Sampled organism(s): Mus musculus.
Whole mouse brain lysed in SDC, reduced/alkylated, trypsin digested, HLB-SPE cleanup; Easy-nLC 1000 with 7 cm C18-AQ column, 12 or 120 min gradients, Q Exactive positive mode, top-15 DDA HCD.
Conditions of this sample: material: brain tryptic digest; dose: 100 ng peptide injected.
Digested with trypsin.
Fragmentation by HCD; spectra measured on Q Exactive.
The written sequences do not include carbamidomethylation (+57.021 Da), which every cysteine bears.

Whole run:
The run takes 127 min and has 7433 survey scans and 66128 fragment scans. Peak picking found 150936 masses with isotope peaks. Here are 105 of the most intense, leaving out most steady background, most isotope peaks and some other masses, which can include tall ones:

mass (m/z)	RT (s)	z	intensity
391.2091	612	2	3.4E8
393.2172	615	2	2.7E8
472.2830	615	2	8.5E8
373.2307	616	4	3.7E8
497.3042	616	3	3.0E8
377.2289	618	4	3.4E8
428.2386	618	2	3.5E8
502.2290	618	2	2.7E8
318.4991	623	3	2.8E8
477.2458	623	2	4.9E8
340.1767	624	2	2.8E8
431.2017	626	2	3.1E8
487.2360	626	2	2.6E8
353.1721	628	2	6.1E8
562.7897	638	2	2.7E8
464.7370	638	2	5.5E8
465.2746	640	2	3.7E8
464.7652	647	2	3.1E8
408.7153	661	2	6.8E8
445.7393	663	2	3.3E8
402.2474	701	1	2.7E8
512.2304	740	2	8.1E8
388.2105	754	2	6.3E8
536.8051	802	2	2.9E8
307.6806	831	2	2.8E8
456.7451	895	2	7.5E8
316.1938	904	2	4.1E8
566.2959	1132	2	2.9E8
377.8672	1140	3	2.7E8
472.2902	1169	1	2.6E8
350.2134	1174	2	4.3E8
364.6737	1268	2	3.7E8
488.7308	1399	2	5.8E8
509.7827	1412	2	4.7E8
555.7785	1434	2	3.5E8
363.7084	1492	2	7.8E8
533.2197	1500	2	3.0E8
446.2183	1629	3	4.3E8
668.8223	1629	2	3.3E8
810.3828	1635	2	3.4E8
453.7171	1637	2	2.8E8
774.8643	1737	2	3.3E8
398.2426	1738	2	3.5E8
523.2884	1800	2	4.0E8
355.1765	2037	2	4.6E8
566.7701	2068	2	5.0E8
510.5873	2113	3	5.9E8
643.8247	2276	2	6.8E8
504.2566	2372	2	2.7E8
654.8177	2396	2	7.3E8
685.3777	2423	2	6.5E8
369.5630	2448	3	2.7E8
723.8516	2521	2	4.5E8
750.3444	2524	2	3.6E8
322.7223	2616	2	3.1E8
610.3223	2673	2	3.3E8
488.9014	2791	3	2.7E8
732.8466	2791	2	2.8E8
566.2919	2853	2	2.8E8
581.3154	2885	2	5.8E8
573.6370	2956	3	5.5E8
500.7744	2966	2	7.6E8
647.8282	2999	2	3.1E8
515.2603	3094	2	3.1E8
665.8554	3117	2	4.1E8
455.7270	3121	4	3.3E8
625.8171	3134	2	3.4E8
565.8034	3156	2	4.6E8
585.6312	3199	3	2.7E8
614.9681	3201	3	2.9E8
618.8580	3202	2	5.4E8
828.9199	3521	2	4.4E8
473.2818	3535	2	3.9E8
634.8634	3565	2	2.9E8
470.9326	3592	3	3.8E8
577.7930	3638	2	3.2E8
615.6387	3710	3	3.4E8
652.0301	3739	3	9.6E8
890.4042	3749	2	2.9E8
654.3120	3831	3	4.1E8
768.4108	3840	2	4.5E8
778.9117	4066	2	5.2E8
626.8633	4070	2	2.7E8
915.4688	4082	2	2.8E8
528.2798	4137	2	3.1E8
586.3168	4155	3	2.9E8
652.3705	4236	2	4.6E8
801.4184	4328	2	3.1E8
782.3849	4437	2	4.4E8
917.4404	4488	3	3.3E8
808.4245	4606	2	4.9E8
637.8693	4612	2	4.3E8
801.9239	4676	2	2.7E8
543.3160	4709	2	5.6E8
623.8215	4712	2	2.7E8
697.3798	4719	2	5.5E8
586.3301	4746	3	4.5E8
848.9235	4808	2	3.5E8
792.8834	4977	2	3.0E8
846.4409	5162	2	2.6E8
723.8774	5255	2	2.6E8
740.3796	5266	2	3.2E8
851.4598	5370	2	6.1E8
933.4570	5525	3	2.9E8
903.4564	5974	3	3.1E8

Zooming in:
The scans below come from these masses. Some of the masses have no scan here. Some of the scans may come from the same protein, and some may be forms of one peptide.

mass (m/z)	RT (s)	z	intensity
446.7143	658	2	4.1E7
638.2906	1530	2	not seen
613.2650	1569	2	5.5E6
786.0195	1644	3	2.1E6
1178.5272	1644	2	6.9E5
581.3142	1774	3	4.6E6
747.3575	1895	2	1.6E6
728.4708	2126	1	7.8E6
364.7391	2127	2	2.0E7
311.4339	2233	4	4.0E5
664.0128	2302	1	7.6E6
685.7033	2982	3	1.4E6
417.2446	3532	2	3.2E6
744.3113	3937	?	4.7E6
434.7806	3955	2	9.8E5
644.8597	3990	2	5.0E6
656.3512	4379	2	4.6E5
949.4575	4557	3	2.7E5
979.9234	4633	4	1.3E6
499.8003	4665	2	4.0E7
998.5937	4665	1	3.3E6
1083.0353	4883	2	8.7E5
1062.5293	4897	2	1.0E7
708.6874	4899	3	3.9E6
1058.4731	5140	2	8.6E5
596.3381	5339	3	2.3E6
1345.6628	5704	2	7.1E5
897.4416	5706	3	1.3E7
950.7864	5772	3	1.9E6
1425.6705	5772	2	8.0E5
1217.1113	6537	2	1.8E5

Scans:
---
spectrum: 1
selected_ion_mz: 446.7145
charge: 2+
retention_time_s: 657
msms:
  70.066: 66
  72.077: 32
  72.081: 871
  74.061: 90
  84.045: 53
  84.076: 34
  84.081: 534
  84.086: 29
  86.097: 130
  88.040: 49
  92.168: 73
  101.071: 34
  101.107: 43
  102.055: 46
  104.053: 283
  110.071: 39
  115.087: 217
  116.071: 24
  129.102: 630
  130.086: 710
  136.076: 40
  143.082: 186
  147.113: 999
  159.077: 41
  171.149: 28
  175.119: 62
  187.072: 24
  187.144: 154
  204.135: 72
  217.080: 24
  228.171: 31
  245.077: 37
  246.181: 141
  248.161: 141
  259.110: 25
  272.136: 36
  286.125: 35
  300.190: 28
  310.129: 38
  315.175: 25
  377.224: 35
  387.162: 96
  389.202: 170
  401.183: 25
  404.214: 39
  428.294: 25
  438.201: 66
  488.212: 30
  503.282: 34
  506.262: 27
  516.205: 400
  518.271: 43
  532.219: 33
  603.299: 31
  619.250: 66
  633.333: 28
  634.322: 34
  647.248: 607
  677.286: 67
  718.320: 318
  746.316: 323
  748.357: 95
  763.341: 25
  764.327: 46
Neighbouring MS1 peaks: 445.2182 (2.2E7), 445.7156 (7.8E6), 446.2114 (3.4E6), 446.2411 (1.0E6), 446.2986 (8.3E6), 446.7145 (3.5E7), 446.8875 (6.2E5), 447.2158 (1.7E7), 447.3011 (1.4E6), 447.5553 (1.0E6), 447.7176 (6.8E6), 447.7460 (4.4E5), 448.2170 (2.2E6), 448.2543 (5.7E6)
Fragment matches:
y1 147.113
y2 246.181
y3 377.224
y4 506.262
y6(2+) 389.202
b2 272.136
b3 387.162
b4 516.205
b5 647.248
b6 746.316
y1-18 129.102
y1-17 130.086
y2-18 228.171
a1 88.040
a4 488.212
a5 619.250
a6 718.320
precursor-17(2+) 438.201
internal-DE-28 217.080
internal-DE 245.077
internal-RDEM 532.219
V immonium 72.081
E-18 immonium 84.045
K-17 immonium 84.081
K immonium 101.107
E immonium 102.055
M immonium 104.053
Proposed peptide: DRDEMVK
Probability correct: 0.99
Protein: Plasma membrane calcium-transporting ATPase 2 (Atp2b2, Q9R0K7)

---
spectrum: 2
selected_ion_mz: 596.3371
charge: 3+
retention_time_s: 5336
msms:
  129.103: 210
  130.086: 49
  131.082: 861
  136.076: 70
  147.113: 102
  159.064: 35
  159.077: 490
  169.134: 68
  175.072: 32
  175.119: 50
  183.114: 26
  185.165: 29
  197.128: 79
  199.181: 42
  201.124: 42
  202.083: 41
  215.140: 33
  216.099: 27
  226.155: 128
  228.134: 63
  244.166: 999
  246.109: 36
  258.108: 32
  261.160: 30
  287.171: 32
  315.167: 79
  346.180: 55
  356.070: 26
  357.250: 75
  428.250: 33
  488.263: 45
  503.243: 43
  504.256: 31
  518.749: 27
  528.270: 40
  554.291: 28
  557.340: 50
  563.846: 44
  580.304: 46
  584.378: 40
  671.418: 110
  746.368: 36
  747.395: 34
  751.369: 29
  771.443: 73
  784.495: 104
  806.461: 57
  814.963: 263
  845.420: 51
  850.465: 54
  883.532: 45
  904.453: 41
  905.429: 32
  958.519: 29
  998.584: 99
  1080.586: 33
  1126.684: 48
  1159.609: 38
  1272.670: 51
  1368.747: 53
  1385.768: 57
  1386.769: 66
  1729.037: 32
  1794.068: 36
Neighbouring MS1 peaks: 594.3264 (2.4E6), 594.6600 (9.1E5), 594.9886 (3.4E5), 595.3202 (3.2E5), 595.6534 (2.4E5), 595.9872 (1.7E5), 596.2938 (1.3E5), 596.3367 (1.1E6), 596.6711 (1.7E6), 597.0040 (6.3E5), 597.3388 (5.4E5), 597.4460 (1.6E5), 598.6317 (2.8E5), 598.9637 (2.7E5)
Fragment matches:
y1 147.113
y2 244.166
y3 357.250
y5 584.378
y7 784.495
y9 998.584
y10 1126.684
y10(2+) 563.846
y14(2+) 771.443
y15(2+) 814.963
b2 159.077
b3 246.109
y1-18 129.103
y1-17 130.086
y2-18 226.155
a2 131.082
internal-SS 175.072
internal-LS-18 183.114
internal-LS 201.124
internal-SN 202.083
internal-TN 216.099
internal-NL 228.134
internal-LSN 315.167
internal-LSNL 428.250
Proposed peptide: SASSTNLKDVLSNLIPK
Probability correct: 0.99
Protein: Citrate synthase, mitochondrial (Cs, Q9CZU6)

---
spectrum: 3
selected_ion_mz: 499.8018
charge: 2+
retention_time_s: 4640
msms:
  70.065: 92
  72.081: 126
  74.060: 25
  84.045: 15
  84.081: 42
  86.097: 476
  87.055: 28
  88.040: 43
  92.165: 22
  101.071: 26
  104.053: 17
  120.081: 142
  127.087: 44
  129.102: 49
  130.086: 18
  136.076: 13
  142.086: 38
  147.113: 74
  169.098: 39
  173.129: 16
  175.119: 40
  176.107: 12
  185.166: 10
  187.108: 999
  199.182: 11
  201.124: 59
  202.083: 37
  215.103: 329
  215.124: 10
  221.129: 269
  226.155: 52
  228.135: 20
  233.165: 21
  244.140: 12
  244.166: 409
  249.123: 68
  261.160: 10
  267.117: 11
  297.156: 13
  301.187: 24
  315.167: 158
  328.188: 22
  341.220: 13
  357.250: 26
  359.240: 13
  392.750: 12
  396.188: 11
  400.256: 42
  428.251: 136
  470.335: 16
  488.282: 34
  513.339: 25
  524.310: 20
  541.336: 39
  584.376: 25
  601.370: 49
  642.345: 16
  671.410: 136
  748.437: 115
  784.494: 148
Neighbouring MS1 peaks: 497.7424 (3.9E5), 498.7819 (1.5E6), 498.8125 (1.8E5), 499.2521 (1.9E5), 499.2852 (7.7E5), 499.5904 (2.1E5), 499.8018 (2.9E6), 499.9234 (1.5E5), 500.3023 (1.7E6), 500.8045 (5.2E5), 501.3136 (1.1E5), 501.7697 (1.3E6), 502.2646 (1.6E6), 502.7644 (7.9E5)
Relative to scan 2, this peptide measures about 788.40 Da lighter. The peaks in common include that scan's y1, y2, y3, y5 and y7.
Fragment matches:
y1 147.113
y2 244.166
y3 357.250
y4 470.335
y5 584.376
y6 671.410
y7 784.494
y7(2+) 392.750
b2 215.103
b3 328.188
b6 642.345
y1-18 129.102
y1-17 130.086
y2-18 226.155
a1 88.040
a2 187.108
internal-LS-28 173.129
internal-LS 201.124
internal-SN 202.083
internal-NL 228.135
internal-LSN-18 297.156
internal-LSN 315.167
internal-NLI 341.220
internal-LSNL 428.251
P immonium 70.065
V immonium 72.081
K-17 immonium 84.081
L/I immonium 86.097
N immonium 87.055
Proposed peptide: DVLSNLIPK
Probability correct: 0.99
Protein: Citrate synthase, mitochondrial (Cs, Q9CZU6)
Likely co-fragmented peptide: TFFLEALR/2 at m/z 498.78, with y1 175.119, b2 249.123, y3 359.240, y4 488.282, y5 601.370, y6 748.437

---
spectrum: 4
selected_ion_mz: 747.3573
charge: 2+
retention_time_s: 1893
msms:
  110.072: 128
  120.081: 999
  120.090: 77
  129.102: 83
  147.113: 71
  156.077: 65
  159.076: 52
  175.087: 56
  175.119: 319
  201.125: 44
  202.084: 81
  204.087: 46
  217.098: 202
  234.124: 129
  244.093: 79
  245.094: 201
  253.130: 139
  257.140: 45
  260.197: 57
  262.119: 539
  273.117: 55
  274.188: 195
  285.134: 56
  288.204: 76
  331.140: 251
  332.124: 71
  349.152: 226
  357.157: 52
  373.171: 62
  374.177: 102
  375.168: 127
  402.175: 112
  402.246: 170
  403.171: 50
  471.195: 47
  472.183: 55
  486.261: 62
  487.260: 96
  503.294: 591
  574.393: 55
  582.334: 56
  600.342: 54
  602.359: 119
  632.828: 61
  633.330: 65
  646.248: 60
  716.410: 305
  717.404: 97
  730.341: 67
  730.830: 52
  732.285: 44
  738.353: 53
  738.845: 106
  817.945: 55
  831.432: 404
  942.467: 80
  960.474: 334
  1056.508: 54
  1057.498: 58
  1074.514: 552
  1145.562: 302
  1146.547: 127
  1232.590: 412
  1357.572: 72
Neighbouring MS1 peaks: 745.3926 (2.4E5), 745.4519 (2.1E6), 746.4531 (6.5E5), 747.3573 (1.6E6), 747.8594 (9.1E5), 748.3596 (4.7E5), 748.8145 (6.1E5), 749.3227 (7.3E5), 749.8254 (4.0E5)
Fragment matches:
y1 175.119
y2 274.188
y3 402.246
y4 503.294
y5 602.359
y6 716.410
y7 831.432
y8 960.474
y9 1074.514
y10 1145.562
y11 1232.590
b2 262.119
b3 349.152
y4-17 486.261
y8-18 942.467
y9-18 1056.508
y9-17 1057.498
b2-17 245.094
b3-18 331.140
b3-17 332.124
b4-18 402.175
b6-17 646.248
a2 234.124
precursor-18(2+) 738.353
precursor-17(2+) 738.845
internal-SA 159.076
internal-VT 201.125
internal-NS 202.084
internal-NE 244.093
F immonium 120.081
Proposed peptide: FNSANEDNVTQVR
Probability correct: 0.99
Protein: Catalase (Cat, P24270)

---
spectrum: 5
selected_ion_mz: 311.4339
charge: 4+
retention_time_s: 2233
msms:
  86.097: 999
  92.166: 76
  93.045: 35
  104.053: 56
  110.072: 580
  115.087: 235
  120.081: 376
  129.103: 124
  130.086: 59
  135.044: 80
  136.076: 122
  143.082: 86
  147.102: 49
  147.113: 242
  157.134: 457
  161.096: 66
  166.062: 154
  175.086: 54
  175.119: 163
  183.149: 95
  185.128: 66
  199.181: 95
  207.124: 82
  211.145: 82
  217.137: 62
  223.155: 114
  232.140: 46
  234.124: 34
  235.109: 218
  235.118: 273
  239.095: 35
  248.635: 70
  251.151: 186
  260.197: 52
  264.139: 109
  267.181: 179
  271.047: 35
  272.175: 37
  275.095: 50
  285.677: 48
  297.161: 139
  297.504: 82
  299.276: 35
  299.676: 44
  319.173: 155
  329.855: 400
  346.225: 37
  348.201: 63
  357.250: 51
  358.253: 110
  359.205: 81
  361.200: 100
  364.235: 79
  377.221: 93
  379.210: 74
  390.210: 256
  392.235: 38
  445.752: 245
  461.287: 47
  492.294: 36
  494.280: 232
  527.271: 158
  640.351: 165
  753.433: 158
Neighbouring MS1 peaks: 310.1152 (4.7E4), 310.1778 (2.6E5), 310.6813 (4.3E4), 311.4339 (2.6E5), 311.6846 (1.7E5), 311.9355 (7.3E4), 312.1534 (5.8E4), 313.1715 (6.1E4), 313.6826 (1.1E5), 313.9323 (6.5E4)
Fragment matches:
y1 175.119
y2 232.140
y3 319.173
y4 390.210
y5 527.271
y5(2+) 264.139
y6 640.351
y7 753.433
y7(2+) 377.221
y8(2+) 445.752
y8(3+) 297.504
y9(2+) 494.280
y9(3+) 329.855
b2 143.082
a2 115.087
internal-AL-28 157.134
internal-LP-28 183.149
internal-AL 185.128
internal-PH-28 207.124
internal-LP 211.145
internal-HL-28 223.155
internal-PH 235.118
internal-HL 251.151
internal-LPH 348.201
internal-HLL 364.235
internal-LPHL 461.287
L/I immonium 86.097
H immonium 110.072
Proposed peptide: AALPHLLHASGR
Probability correct: 0.99
Protein: Fatty acid synthase (Fasn, P19096)

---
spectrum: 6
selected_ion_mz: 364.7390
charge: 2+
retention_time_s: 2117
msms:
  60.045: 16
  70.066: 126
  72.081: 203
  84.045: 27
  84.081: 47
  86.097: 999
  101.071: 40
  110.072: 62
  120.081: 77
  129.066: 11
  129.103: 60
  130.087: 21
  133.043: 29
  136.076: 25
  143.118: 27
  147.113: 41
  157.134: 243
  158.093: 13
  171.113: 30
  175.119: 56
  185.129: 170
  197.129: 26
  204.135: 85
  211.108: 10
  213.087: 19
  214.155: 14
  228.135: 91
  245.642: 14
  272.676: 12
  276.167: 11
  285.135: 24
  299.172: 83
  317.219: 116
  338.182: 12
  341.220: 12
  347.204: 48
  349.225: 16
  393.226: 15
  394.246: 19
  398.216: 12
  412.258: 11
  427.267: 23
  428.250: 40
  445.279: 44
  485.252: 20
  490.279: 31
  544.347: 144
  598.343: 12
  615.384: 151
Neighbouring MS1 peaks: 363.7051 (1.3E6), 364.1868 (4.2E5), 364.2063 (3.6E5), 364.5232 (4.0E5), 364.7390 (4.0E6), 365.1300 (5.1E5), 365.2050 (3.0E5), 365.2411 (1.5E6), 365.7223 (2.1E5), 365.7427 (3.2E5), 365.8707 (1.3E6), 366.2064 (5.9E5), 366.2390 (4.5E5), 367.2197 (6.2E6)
Fragment matches:
y1 147.113
y2 204.135
y3 317.219
y4 445.279
y5 544.347
y5(2+) 272.676
y6 615.384
b2 185.129
b4 412.258
y1-18 129.103
y1-17 130.087
y4-18 427.267
y4-17 428.250
b4-18 394.246
a2 157.134
internal-AV-28 143.118
internal-AV 171.113
internal-VQ 228.135
internal-AVQ 299.172
internal-VQI 341.220
V immonium 72.081
Q-17 immonium 84.045
K-17 immonium 84.081
L/I immonium 86.097
Q immonium 101.071
Proposed peptide: LAVQIGK
Probability correct: 0.99
Protein: Plasma membrane calcium-transporting ATPase 2 (Atp2b2, Q9R0K7) (or a close relative)

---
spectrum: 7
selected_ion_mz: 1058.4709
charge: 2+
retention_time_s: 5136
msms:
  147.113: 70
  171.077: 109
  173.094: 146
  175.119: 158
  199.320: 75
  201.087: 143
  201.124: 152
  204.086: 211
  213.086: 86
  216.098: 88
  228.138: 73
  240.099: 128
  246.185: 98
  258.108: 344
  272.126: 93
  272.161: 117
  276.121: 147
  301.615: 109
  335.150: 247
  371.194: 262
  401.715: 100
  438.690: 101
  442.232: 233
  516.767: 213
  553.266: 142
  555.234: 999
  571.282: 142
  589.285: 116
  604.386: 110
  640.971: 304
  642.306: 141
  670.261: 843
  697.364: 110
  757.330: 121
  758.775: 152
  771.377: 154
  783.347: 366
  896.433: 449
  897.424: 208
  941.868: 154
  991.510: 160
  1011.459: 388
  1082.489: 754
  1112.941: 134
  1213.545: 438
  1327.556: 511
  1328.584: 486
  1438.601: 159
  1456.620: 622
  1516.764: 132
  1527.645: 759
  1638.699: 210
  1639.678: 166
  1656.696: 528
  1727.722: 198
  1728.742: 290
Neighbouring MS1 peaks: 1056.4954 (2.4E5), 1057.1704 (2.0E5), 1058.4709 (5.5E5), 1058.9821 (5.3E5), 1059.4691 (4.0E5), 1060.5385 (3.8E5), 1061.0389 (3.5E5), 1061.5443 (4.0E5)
Fragment matches:
y1 175.119
y2 335.150
y4 555.234
y5 670.261
y6 783.347
y7 896.433
y8 1011.459
y9 1082.489
y10 1213.545
y11 1327.556
y12 1456.620
y13 1527.645
y14 1656.696
y15 1727.722
b3 276.121
b6 589.285
y12-18 1438.601
y14-18 1638.699
y14-17 1639.678
b2-18 171.077
b3-18 258.108
b4-18 371.194
b5-18 442.232
b6-18 571.282
b7-18 642.306
internal-AE-28 173.094
internal-AE 201.087
internal-SL 201.124
internal-AEA 272.126
internal-SLA 272.161
Proposed peptide: TSSLAEAENMADLIDGYCR
Probability correct: 0.99
Protein: Protein-tyrosine kinase 2-beta (Ptk2b, Q9QVP9)

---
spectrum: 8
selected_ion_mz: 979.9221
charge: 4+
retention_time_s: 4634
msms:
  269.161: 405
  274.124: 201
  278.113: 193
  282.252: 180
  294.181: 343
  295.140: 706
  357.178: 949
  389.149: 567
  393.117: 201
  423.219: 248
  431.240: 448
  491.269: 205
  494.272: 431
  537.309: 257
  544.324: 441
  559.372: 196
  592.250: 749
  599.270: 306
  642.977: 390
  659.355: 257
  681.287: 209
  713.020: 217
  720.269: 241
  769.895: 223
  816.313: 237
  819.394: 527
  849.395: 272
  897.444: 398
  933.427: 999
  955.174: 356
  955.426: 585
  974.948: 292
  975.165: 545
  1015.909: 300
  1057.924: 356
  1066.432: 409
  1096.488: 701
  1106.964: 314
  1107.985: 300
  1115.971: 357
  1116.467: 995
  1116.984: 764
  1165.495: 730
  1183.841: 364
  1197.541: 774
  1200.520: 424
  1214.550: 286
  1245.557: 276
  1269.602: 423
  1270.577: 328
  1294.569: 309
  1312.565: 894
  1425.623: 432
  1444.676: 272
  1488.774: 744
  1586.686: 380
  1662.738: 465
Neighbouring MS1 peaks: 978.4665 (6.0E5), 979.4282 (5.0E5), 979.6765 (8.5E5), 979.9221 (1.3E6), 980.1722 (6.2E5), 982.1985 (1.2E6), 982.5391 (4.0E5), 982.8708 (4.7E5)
Fragment matches: none made
Proposed peptide: no reliable match

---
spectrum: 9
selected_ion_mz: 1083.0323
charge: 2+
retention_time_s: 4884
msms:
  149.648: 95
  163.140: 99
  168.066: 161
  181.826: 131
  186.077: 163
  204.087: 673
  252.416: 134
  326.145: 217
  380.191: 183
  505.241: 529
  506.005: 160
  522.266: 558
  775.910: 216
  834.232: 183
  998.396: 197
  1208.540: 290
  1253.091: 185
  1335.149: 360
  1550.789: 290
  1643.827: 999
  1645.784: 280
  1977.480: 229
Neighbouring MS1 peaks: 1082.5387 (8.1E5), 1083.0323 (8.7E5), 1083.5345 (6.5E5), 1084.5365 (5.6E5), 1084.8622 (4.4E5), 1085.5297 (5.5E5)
Fragment matches:
y8 998.396
y10 1208.540
y15 1643.827
b4 326.145
b6 522.266
b6-17 505.241
Proposed peptide: GPGNPVPGPLAPLPDYMSEEK
Probability correct: 0.60
Protein: Pre-mRNA-processing-splicing factor 8 (Prpf8, Q99PV0), if the peptide is right

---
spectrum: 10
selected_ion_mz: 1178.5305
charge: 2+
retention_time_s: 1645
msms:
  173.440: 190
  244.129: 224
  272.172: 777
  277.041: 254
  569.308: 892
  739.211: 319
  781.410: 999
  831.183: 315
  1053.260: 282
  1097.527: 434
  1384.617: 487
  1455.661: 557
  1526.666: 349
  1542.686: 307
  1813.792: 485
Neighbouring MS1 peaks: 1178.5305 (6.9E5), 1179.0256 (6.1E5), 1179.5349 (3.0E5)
Fragment matches:
y2 272.172
y5 569.308
y10 1097.527
y13 1384.617
y14 1455.661
y15 1526.666
y18 1813.792
internal-DK 244.129
Proposed peptide: [Acetyl]-ADADKSEAAAGDDGSQQQPAEPR
Probability correct: 0.90
Protein: Myelin expression factor 2 (Myef2, Q8C854)

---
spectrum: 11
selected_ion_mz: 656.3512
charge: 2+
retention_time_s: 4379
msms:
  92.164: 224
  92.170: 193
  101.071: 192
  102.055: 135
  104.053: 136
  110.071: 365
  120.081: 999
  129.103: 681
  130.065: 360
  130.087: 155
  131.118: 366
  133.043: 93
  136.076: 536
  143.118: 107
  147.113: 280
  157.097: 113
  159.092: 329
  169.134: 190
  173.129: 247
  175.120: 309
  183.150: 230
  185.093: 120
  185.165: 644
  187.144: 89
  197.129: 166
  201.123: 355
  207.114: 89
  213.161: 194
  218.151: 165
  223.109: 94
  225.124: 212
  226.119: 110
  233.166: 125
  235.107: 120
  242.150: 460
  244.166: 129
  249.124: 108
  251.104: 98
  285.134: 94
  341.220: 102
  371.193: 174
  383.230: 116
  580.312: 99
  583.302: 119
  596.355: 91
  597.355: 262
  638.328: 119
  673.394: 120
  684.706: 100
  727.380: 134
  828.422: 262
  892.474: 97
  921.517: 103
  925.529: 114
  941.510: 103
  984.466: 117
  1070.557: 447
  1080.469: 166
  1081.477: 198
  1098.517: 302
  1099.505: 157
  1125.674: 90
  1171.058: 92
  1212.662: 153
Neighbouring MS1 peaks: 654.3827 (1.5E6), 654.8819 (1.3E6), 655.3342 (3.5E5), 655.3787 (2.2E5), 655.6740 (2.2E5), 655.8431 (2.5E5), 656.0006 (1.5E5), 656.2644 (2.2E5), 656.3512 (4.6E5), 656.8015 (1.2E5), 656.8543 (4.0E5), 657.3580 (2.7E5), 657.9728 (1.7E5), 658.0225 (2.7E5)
Fragment matches:
y1 175.120
y4 580.312
y5 727.380
y6 828.422
y7 941.510
y8 1070.557
b2 242.150
b3 371.193
b2-17 225.124
Q immonium 101.071
E immonium 102.055
F immonium 120.081
Y immonium 136.076
Proposed peptide: LQELTFLYER
Probability correct: 0.99
Protein: Kinesin heavy chain isoform 5A (Kif5a, P33175)

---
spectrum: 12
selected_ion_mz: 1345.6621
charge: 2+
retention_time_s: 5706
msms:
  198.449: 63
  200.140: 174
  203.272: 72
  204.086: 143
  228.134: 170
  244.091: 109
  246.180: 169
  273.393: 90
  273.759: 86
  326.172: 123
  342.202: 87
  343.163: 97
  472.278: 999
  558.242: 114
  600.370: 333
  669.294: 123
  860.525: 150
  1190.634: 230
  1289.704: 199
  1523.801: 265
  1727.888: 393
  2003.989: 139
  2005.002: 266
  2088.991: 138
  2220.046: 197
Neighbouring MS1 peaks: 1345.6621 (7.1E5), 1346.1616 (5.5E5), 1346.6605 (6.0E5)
Fragment matches:
y2 246.180
y4 472.278
y5 600.370
y7 860.525
y10 1190.634
y11 1289.704
y13 1523.801
y15 1727.888
y17 2003.989
y19 2220.046
b2 228.134
b3 343.163
b5 558.242
b6-18 669.294
a2 200.140
internal-DQ 244.091
internal-PEV 326.172
y17 13C 2005.002
Proposed peptide: NIDQSEFEGFSFVNSEFLKPEVK
Probability correct: 0.99
Protein: Isoform Beta-II of Protein kinase C beta type (Prkcb, P68404-2)

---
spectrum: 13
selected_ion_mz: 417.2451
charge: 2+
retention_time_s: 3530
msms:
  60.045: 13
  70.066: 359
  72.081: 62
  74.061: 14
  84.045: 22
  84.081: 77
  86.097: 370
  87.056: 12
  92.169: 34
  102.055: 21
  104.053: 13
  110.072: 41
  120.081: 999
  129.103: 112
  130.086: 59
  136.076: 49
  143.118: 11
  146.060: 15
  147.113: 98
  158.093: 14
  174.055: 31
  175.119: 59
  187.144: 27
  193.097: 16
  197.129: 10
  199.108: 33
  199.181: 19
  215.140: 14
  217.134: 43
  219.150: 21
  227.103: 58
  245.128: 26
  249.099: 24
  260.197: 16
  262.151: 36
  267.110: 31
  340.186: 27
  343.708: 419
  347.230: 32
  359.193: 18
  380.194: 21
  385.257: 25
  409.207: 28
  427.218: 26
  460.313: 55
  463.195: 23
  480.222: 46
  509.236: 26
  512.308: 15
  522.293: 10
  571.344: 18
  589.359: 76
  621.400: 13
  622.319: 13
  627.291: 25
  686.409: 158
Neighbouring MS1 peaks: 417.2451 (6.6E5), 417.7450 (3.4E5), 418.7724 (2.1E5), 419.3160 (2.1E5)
Fragment matches:
y1 147.113
y2 260.197
y3 347.230
y4 460.313
y5 589.359
y6 686.409
y6(2+) 343.708
b2 245.128
y1-18 129.103
y1-17 130.086
y5-18 571.344
a2 217.134
internal-PE-28 199.108
internal-PE 227.103
internal-PEL 340.186
internal-PELS 427.218
S immonium 60.045
P immonium 70.066
E-18 immonium 84.045
K-17 immonium 84.081
L/I immonium 86.097
E immonium 102.055
F immonium 120.081
Proposed peptide: FPELSLK
Probability correct: 0.99
Protein: Deaminated glutathione amidase (Nit1, Q8VDK1)

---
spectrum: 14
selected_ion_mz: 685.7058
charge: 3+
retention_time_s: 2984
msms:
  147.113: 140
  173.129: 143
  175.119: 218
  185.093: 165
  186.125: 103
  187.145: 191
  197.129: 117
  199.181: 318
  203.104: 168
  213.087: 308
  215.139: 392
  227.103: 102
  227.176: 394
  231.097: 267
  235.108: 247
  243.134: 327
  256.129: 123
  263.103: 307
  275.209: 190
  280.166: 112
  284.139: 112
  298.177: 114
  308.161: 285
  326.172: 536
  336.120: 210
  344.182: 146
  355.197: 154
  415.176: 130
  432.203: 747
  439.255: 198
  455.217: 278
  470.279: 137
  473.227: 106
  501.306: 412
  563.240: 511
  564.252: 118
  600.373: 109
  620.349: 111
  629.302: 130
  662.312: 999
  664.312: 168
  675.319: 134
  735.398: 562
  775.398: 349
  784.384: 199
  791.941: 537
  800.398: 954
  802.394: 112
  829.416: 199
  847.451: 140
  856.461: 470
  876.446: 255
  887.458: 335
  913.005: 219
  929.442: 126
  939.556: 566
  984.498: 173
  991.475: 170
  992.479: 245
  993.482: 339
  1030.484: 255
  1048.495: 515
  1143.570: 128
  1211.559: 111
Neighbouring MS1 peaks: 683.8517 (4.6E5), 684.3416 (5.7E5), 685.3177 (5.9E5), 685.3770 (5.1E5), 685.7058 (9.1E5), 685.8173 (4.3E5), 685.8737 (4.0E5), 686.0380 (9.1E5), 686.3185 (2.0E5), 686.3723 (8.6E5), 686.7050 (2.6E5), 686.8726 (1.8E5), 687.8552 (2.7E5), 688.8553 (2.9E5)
Fragment matches:
y1 147.113
y2 275.209
y4 501.306
y5 600.373
y8 939.556
y8(2+) 470.279
y11(2+) 620.349
y13(2+) 735.398
y14(2+) 791.941
y15(2+) 856.461
y16(2+) 913.005
b2 231.097
b3 344.182
b4 473.227
y15-18(2+) 847.451
b2-18 213.087
b3-18 326.172
b4-18 455.217
a2 203.104
internal-PEK 355.197
internal-PLEV 439.255
Proposed peptide: ETIELTEDGKPLEVPEKK
Probability correct: 0.99
Protein: Vesicular glutamate transporter 2 (Slc17a6, Q8BLE7)

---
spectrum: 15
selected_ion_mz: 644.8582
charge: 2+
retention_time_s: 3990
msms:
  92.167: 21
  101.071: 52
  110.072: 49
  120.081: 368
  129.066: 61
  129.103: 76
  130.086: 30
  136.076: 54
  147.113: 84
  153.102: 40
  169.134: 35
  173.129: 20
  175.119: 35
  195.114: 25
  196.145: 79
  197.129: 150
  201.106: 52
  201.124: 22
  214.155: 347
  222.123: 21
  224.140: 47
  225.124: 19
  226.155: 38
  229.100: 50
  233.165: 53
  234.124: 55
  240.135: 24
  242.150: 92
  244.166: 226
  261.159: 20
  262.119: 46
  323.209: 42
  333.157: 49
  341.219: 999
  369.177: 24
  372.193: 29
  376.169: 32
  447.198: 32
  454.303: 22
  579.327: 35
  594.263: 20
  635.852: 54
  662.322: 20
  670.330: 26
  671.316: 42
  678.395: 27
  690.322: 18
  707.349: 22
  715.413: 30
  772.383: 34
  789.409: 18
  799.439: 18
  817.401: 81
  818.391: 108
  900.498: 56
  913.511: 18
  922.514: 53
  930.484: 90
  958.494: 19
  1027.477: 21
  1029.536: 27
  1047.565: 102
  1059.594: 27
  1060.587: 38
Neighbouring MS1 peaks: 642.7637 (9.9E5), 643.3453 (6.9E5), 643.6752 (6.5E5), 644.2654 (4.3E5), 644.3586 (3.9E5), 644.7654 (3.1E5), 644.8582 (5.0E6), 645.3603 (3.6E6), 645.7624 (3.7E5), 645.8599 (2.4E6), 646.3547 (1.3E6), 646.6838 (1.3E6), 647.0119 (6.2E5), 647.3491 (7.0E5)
Fragment matches:
y1 147.113
y2 244.166
y3 341.219
y4 454.303
y6 715.413
y8 900.498
y9 1047.565
b2 242.150
y1-18 129.103
y1-17 130.086
y2-18 226.155
y3-18 323.209
b2-18 224.140
b2-17 225.124
b3-17 372.193
b6-18 670.330
b6-17 671.316
b7-18 817.401
b7-17 818.391
b8-18 930.484
a1 101.071
a2 214.155
precursor-18(2+) 635.852
internal-PP 195.114
internal-IF-28 233.165
internal-NF-28 234.124
internal-IF 261.159
internal-NF 262.119
internal-FGQ 333.157
internal-FGQN 447.198
F immonium 120.081
Proposed peptide: QIFGQNFIPPK
Probability correct: 0.99
Protein: Plasma membrane calcium-transporting ATPase 2 (Atp2b2, Q9R0K7)

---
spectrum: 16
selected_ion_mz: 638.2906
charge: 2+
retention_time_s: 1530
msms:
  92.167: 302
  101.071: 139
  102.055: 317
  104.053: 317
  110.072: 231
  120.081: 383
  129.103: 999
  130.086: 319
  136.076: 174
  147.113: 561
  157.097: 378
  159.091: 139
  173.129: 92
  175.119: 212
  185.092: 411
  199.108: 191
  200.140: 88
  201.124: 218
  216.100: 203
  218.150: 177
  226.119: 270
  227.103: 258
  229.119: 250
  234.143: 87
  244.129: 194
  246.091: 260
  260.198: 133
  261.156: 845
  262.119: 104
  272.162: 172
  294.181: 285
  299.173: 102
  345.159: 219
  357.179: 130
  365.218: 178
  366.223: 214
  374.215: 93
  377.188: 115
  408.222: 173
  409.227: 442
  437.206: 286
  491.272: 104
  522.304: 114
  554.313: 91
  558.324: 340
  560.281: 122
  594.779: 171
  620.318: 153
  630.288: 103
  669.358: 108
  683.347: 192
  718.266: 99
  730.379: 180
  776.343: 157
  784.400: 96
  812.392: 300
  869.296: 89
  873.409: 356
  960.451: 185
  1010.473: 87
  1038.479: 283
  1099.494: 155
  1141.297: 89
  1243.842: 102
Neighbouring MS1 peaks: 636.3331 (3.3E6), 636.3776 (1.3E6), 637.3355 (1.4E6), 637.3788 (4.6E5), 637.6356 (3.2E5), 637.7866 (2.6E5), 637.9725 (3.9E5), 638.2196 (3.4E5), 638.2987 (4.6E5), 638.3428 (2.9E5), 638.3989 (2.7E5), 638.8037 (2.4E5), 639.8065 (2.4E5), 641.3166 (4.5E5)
Fragment matches:
y1 147.113
y2 261.156
y5 558.324
y8 960.451
y10(2+) 594.779
b2 185.092
b6 718.266
y1-18 129.103
y1-17 130.086
y2-17 244.129
y6-17 669.358
a2 157.097
Q immonium 101.071
M immonium 104.053
Proposed peptide: SPMCNQPSINK
Probability correct: 0.90
Protein: 3',5'-cyclic-AMP phosphodiesterase 4D (Pde4d, Q01063)

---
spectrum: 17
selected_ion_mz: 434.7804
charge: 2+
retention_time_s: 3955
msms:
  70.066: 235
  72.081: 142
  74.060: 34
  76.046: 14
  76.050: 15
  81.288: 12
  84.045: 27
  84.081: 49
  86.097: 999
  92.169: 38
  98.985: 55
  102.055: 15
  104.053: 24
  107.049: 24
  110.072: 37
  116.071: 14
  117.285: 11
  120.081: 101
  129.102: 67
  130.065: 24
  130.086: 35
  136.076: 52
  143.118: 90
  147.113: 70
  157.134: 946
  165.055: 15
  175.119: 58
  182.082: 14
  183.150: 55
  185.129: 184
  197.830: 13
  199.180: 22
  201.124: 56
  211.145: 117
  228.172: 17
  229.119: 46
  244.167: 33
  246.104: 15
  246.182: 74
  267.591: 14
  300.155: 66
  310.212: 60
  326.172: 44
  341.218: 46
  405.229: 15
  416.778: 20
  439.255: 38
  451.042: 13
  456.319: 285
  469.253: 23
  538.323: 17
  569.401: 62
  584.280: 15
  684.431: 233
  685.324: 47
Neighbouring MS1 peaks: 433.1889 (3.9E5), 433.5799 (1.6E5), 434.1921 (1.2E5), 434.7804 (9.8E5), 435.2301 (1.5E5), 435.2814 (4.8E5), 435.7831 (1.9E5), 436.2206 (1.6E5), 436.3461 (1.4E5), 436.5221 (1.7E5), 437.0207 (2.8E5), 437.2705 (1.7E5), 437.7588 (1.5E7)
Fragment matches:
y1 147.113
y2 246.182
y4 456.319
y5 569.401
y6 684.431
b2 185.129
b3 300.155
y1-18 129.102
y1-17 130.086
y2-18 228.172
a2 157.134
internal-IP-28 183.150
internal-LD-28 201.124
internal-IP 211.145
internal-LD 229.119
internal-PLV 310.212
internal-DIP 326.172
internal-LDIP 439.255
P immonium 70.066
V immonium 72.081
K-17 immonium 84.081
L/I immonium 86.097
Proposed peptide: ALDIPLVK
Probability correct: 0.99
Protein: Pre-mRNA-processing-splicing factor 8 (Prpf8, Q99PV0)

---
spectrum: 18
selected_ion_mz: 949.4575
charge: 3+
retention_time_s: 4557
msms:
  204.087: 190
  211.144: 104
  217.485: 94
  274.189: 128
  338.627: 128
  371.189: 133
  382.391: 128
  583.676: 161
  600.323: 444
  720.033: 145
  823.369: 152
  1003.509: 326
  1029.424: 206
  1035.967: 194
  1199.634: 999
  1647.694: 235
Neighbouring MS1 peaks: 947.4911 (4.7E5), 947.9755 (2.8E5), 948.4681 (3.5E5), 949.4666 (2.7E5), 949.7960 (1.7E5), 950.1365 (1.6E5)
Fragment matches:
y2 274.189
y9 1003.509
y11 1199.634
y11(2+) 600.323
b4 371.189
Proposed peptide: LAGEDSALGAELCEETPVNDNSSIVVR with an M+1 precursor
Probability correct: 0.60
Protein: Kinesin heavy chain isoform 5A (Kif5a, P33175), if the peptide is right

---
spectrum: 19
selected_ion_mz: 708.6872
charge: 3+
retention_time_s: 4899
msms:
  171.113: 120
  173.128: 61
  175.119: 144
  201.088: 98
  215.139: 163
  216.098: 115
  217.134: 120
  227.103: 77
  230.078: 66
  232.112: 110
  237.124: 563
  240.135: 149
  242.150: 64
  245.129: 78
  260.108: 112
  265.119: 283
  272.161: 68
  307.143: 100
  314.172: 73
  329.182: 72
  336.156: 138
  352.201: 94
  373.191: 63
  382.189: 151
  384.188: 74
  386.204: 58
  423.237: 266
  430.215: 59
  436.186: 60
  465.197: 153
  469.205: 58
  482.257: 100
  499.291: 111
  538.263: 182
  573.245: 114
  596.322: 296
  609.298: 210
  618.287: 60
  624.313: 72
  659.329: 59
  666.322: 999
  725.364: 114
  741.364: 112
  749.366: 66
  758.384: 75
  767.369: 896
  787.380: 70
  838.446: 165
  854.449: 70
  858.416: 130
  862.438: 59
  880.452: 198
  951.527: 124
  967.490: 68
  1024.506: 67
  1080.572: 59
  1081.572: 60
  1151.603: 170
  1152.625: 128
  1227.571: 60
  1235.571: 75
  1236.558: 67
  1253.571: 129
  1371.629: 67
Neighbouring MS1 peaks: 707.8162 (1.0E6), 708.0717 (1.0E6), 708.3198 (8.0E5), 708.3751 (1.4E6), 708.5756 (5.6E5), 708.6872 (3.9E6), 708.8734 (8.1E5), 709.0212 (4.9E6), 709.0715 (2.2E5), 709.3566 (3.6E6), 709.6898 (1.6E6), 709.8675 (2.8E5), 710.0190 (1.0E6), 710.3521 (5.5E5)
Fragment matches:
y1 175.119
y3 423.237
y4 538.263
y5 609.298
y6 666.322
y7 767.369
y7(2+) 384.188
y8 880.452
y9 967.490
y10 1024.506
y13 1253.571
b2 171.113
b3 272.161
b4 386.204
b5 499.291
b7 758.384
y7-18 749.366
y8-18 862.438
y13-18 1235.571
y13-17 1236.558
y13-18(2+) 618.287
b5-17 482.257
b7-17 741.364
b8-17 854.449
b13-17 1227.571
internal-IT 215.139
internal-TN 216.098
internal-GGD 230.078
internal-CV-28 232.112
internal-CV 260.108
internal-ITN 329.182
internal-LCV 373.191
internal-CVIG 430.215
Proposed peptide: GITNLCVIGGDGSLTGADTFR
Probability correct: 0.99
Protein: ATP-dependent 6-phosphofructokinase, muscle type (Pfkm, P47857)

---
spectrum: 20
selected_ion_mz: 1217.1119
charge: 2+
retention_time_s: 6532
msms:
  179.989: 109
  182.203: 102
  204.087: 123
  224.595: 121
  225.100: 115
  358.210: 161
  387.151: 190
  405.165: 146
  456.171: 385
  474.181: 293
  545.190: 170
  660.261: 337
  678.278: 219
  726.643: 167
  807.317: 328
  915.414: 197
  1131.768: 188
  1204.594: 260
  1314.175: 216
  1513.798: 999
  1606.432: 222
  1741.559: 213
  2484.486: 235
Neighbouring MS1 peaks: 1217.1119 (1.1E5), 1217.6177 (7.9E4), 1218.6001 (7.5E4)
Fragment matches:
y3 358.210
y11 1204.594
y14 1513.798
b4 405.165
b6 678.278
b7 807.317
b4-18 387.151
b5-18 474.181
b6-18 660.261
Proposed peptide: [Acetyl]-SSSTSWELPLVAVCQVTSTPNK
Probability correct: 0.90
Protein: Deaminated glutathione amidase (Nit1, Q8VDK1)

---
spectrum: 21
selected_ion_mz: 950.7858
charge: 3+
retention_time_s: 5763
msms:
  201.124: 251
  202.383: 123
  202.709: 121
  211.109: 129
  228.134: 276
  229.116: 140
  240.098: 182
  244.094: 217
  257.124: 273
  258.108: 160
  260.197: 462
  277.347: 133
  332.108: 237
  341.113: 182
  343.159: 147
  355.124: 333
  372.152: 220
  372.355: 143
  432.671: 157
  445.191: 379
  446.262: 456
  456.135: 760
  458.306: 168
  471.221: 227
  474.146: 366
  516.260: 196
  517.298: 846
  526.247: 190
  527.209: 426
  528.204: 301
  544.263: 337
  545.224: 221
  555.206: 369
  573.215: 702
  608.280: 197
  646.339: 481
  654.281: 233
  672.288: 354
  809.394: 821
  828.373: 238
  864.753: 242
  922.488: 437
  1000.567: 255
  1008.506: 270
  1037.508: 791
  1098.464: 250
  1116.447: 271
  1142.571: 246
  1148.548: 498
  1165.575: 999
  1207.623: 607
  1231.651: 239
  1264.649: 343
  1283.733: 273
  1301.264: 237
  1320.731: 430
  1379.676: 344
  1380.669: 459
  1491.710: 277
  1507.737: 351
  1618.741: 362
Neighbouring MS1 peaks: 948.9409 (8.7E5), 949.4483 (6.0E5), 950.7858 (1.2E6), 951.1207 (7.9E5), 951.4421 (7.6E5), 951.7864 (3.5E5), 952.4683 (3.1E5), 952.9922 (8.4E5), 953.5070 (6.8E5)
Fragment matches:
y2 260.197
y4 446.262
y5 517.298
y6 646.339
y7 809.394
y8 922.488
y9 1037.508
y10 1165.575
y11 1264.649
y12 1379.676
y13 1507.737
b2 244.094
b4 474.146
b5 573.215
b6 672.288
b10 1116.447
y10-17 1148.548
y14-17 1618.741
b3-18 341.113
b4-18 456.135
b5-18 555.206
b6-18 654.281
b10-18 1098.464
a5 545.224
internal-VQ 228.134
internal-EAG-18 240.098
internal-QQ 257.124
internal-EAG 258.108
internal-SED 332.108
internal-QDV 343.159
internal-QQD 372.152
internal-SEDL 445.191
internal-VQQD 471.221
y12 13C 1380.669
Proposed peptide: ENDDVVSEDLVQQDVQDLYEAGELK
Probability correct: 0.99
Protein: Annexin A6 (Anxa6, P14824)

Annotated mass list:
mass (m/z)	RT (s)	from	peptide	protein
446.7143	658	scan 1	DRDEMVK	Atp2b2
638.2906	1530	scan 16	SPMCNQPSINK	Pde4d
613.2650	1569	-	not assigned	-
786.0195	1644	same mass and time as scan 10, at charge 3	[Acetyl]-ADADKSEAAAGDDGSQQQPAEPR	Myef2
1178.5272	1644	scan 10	[Acetyl]-ADADKSEAAAGDDGSQQQPAEPR	Myef2
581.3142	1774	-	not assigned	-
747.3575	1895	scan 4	FNSANEDNVTQVR	Cat
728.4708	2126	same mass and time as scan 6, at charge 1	LAVQIGK	Atp2b2 (or a close relative)
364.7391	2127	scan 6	LAVQIGK	Atp2b2 (or a close relative)
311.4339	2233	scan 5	AALPHLLHASGR	Fasn
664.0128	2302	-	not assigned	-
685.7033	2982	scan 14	ETIELTEDGKPLEVPEKK	Slc17a6
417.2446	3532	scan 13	FPELSLK	Nit1
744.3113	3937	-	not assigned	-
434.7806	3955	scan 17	ALDIPLVK	Prpf8
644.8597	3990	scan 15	QIFGQNFIPPK	Atp2b2
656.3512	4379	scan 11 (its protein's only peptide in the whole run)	LQELTFLYER	Kif5a (rests on one peptide)
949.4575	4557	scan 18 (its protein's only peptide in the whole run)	LAGEDSALGAELCEETPVNDNSSIVVR with an M+1 precursor (uncertain)	Kif5a, if the peptide is right (rests on one peptide)
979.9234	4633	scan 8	not assigned	-
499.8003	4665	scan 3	DVLSNLIPK	Cs
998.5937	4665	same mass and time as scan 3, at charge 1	DVLSNLIPK	Cs
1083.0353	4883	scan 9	GPGNPVPGPLAPLPDYMSEEK (uncertain)	Prpf8, if the peptide is right
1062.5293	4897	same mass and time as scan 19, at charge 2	GITNLCVIGGDGSLTGADTFR	Pfkm
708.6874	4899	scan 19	GITNLCVIGGDGSLTGADTFR	Pfkm
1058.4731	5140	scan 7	TSSLAEAENMADLIDGYCR	Ptk2b
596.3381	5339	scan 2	SASSTNLKDVLSNLIPK	Cs
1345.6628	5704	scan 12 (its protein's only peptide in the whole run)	NIDQSEFEGFSFVNSEFLKPEVK	Prkcb (rests on one peptide)
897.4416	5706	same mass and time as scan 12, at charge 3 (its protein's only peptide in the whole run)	NIDQSEFEGFSFVNSEFLKPEVK	Prkcb (rests on one peptide)
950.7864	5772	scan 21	ENDDVVSEDLVQQDVQDLYEAGELK	Anxa6
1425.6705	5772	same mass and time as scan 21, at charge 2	ENDDVVSEDLVQQDVQDLYEAGELK	Anxa6
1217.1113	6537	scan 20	[Acetyl]-SSSTSWELPLVAVCQVTSTPNK	Nit1

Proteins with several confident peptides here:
- Scans 1, 6 and 15: 3 peptides of Plasma membrane calcium-transporting ATPase 2 (Atp2b2, Q9R0K7). These scans cover residues 80-90, 348-354 and 607-613 of its 1198 residues. 1 of the peptides could also come from a close relative.
- Scans 2 and 3: 2 peptides of Citrate synthase, mitochondrial (Cs, Q9CZU6). These scans cover residues 27-43 of its 464 residues.
- Scans 13 and 20: 2 peptides of Deaminated glutathione amidase (Nit1, Q8VDK1). These scans cover residues 35-56 and 204-210 of its 323 residues.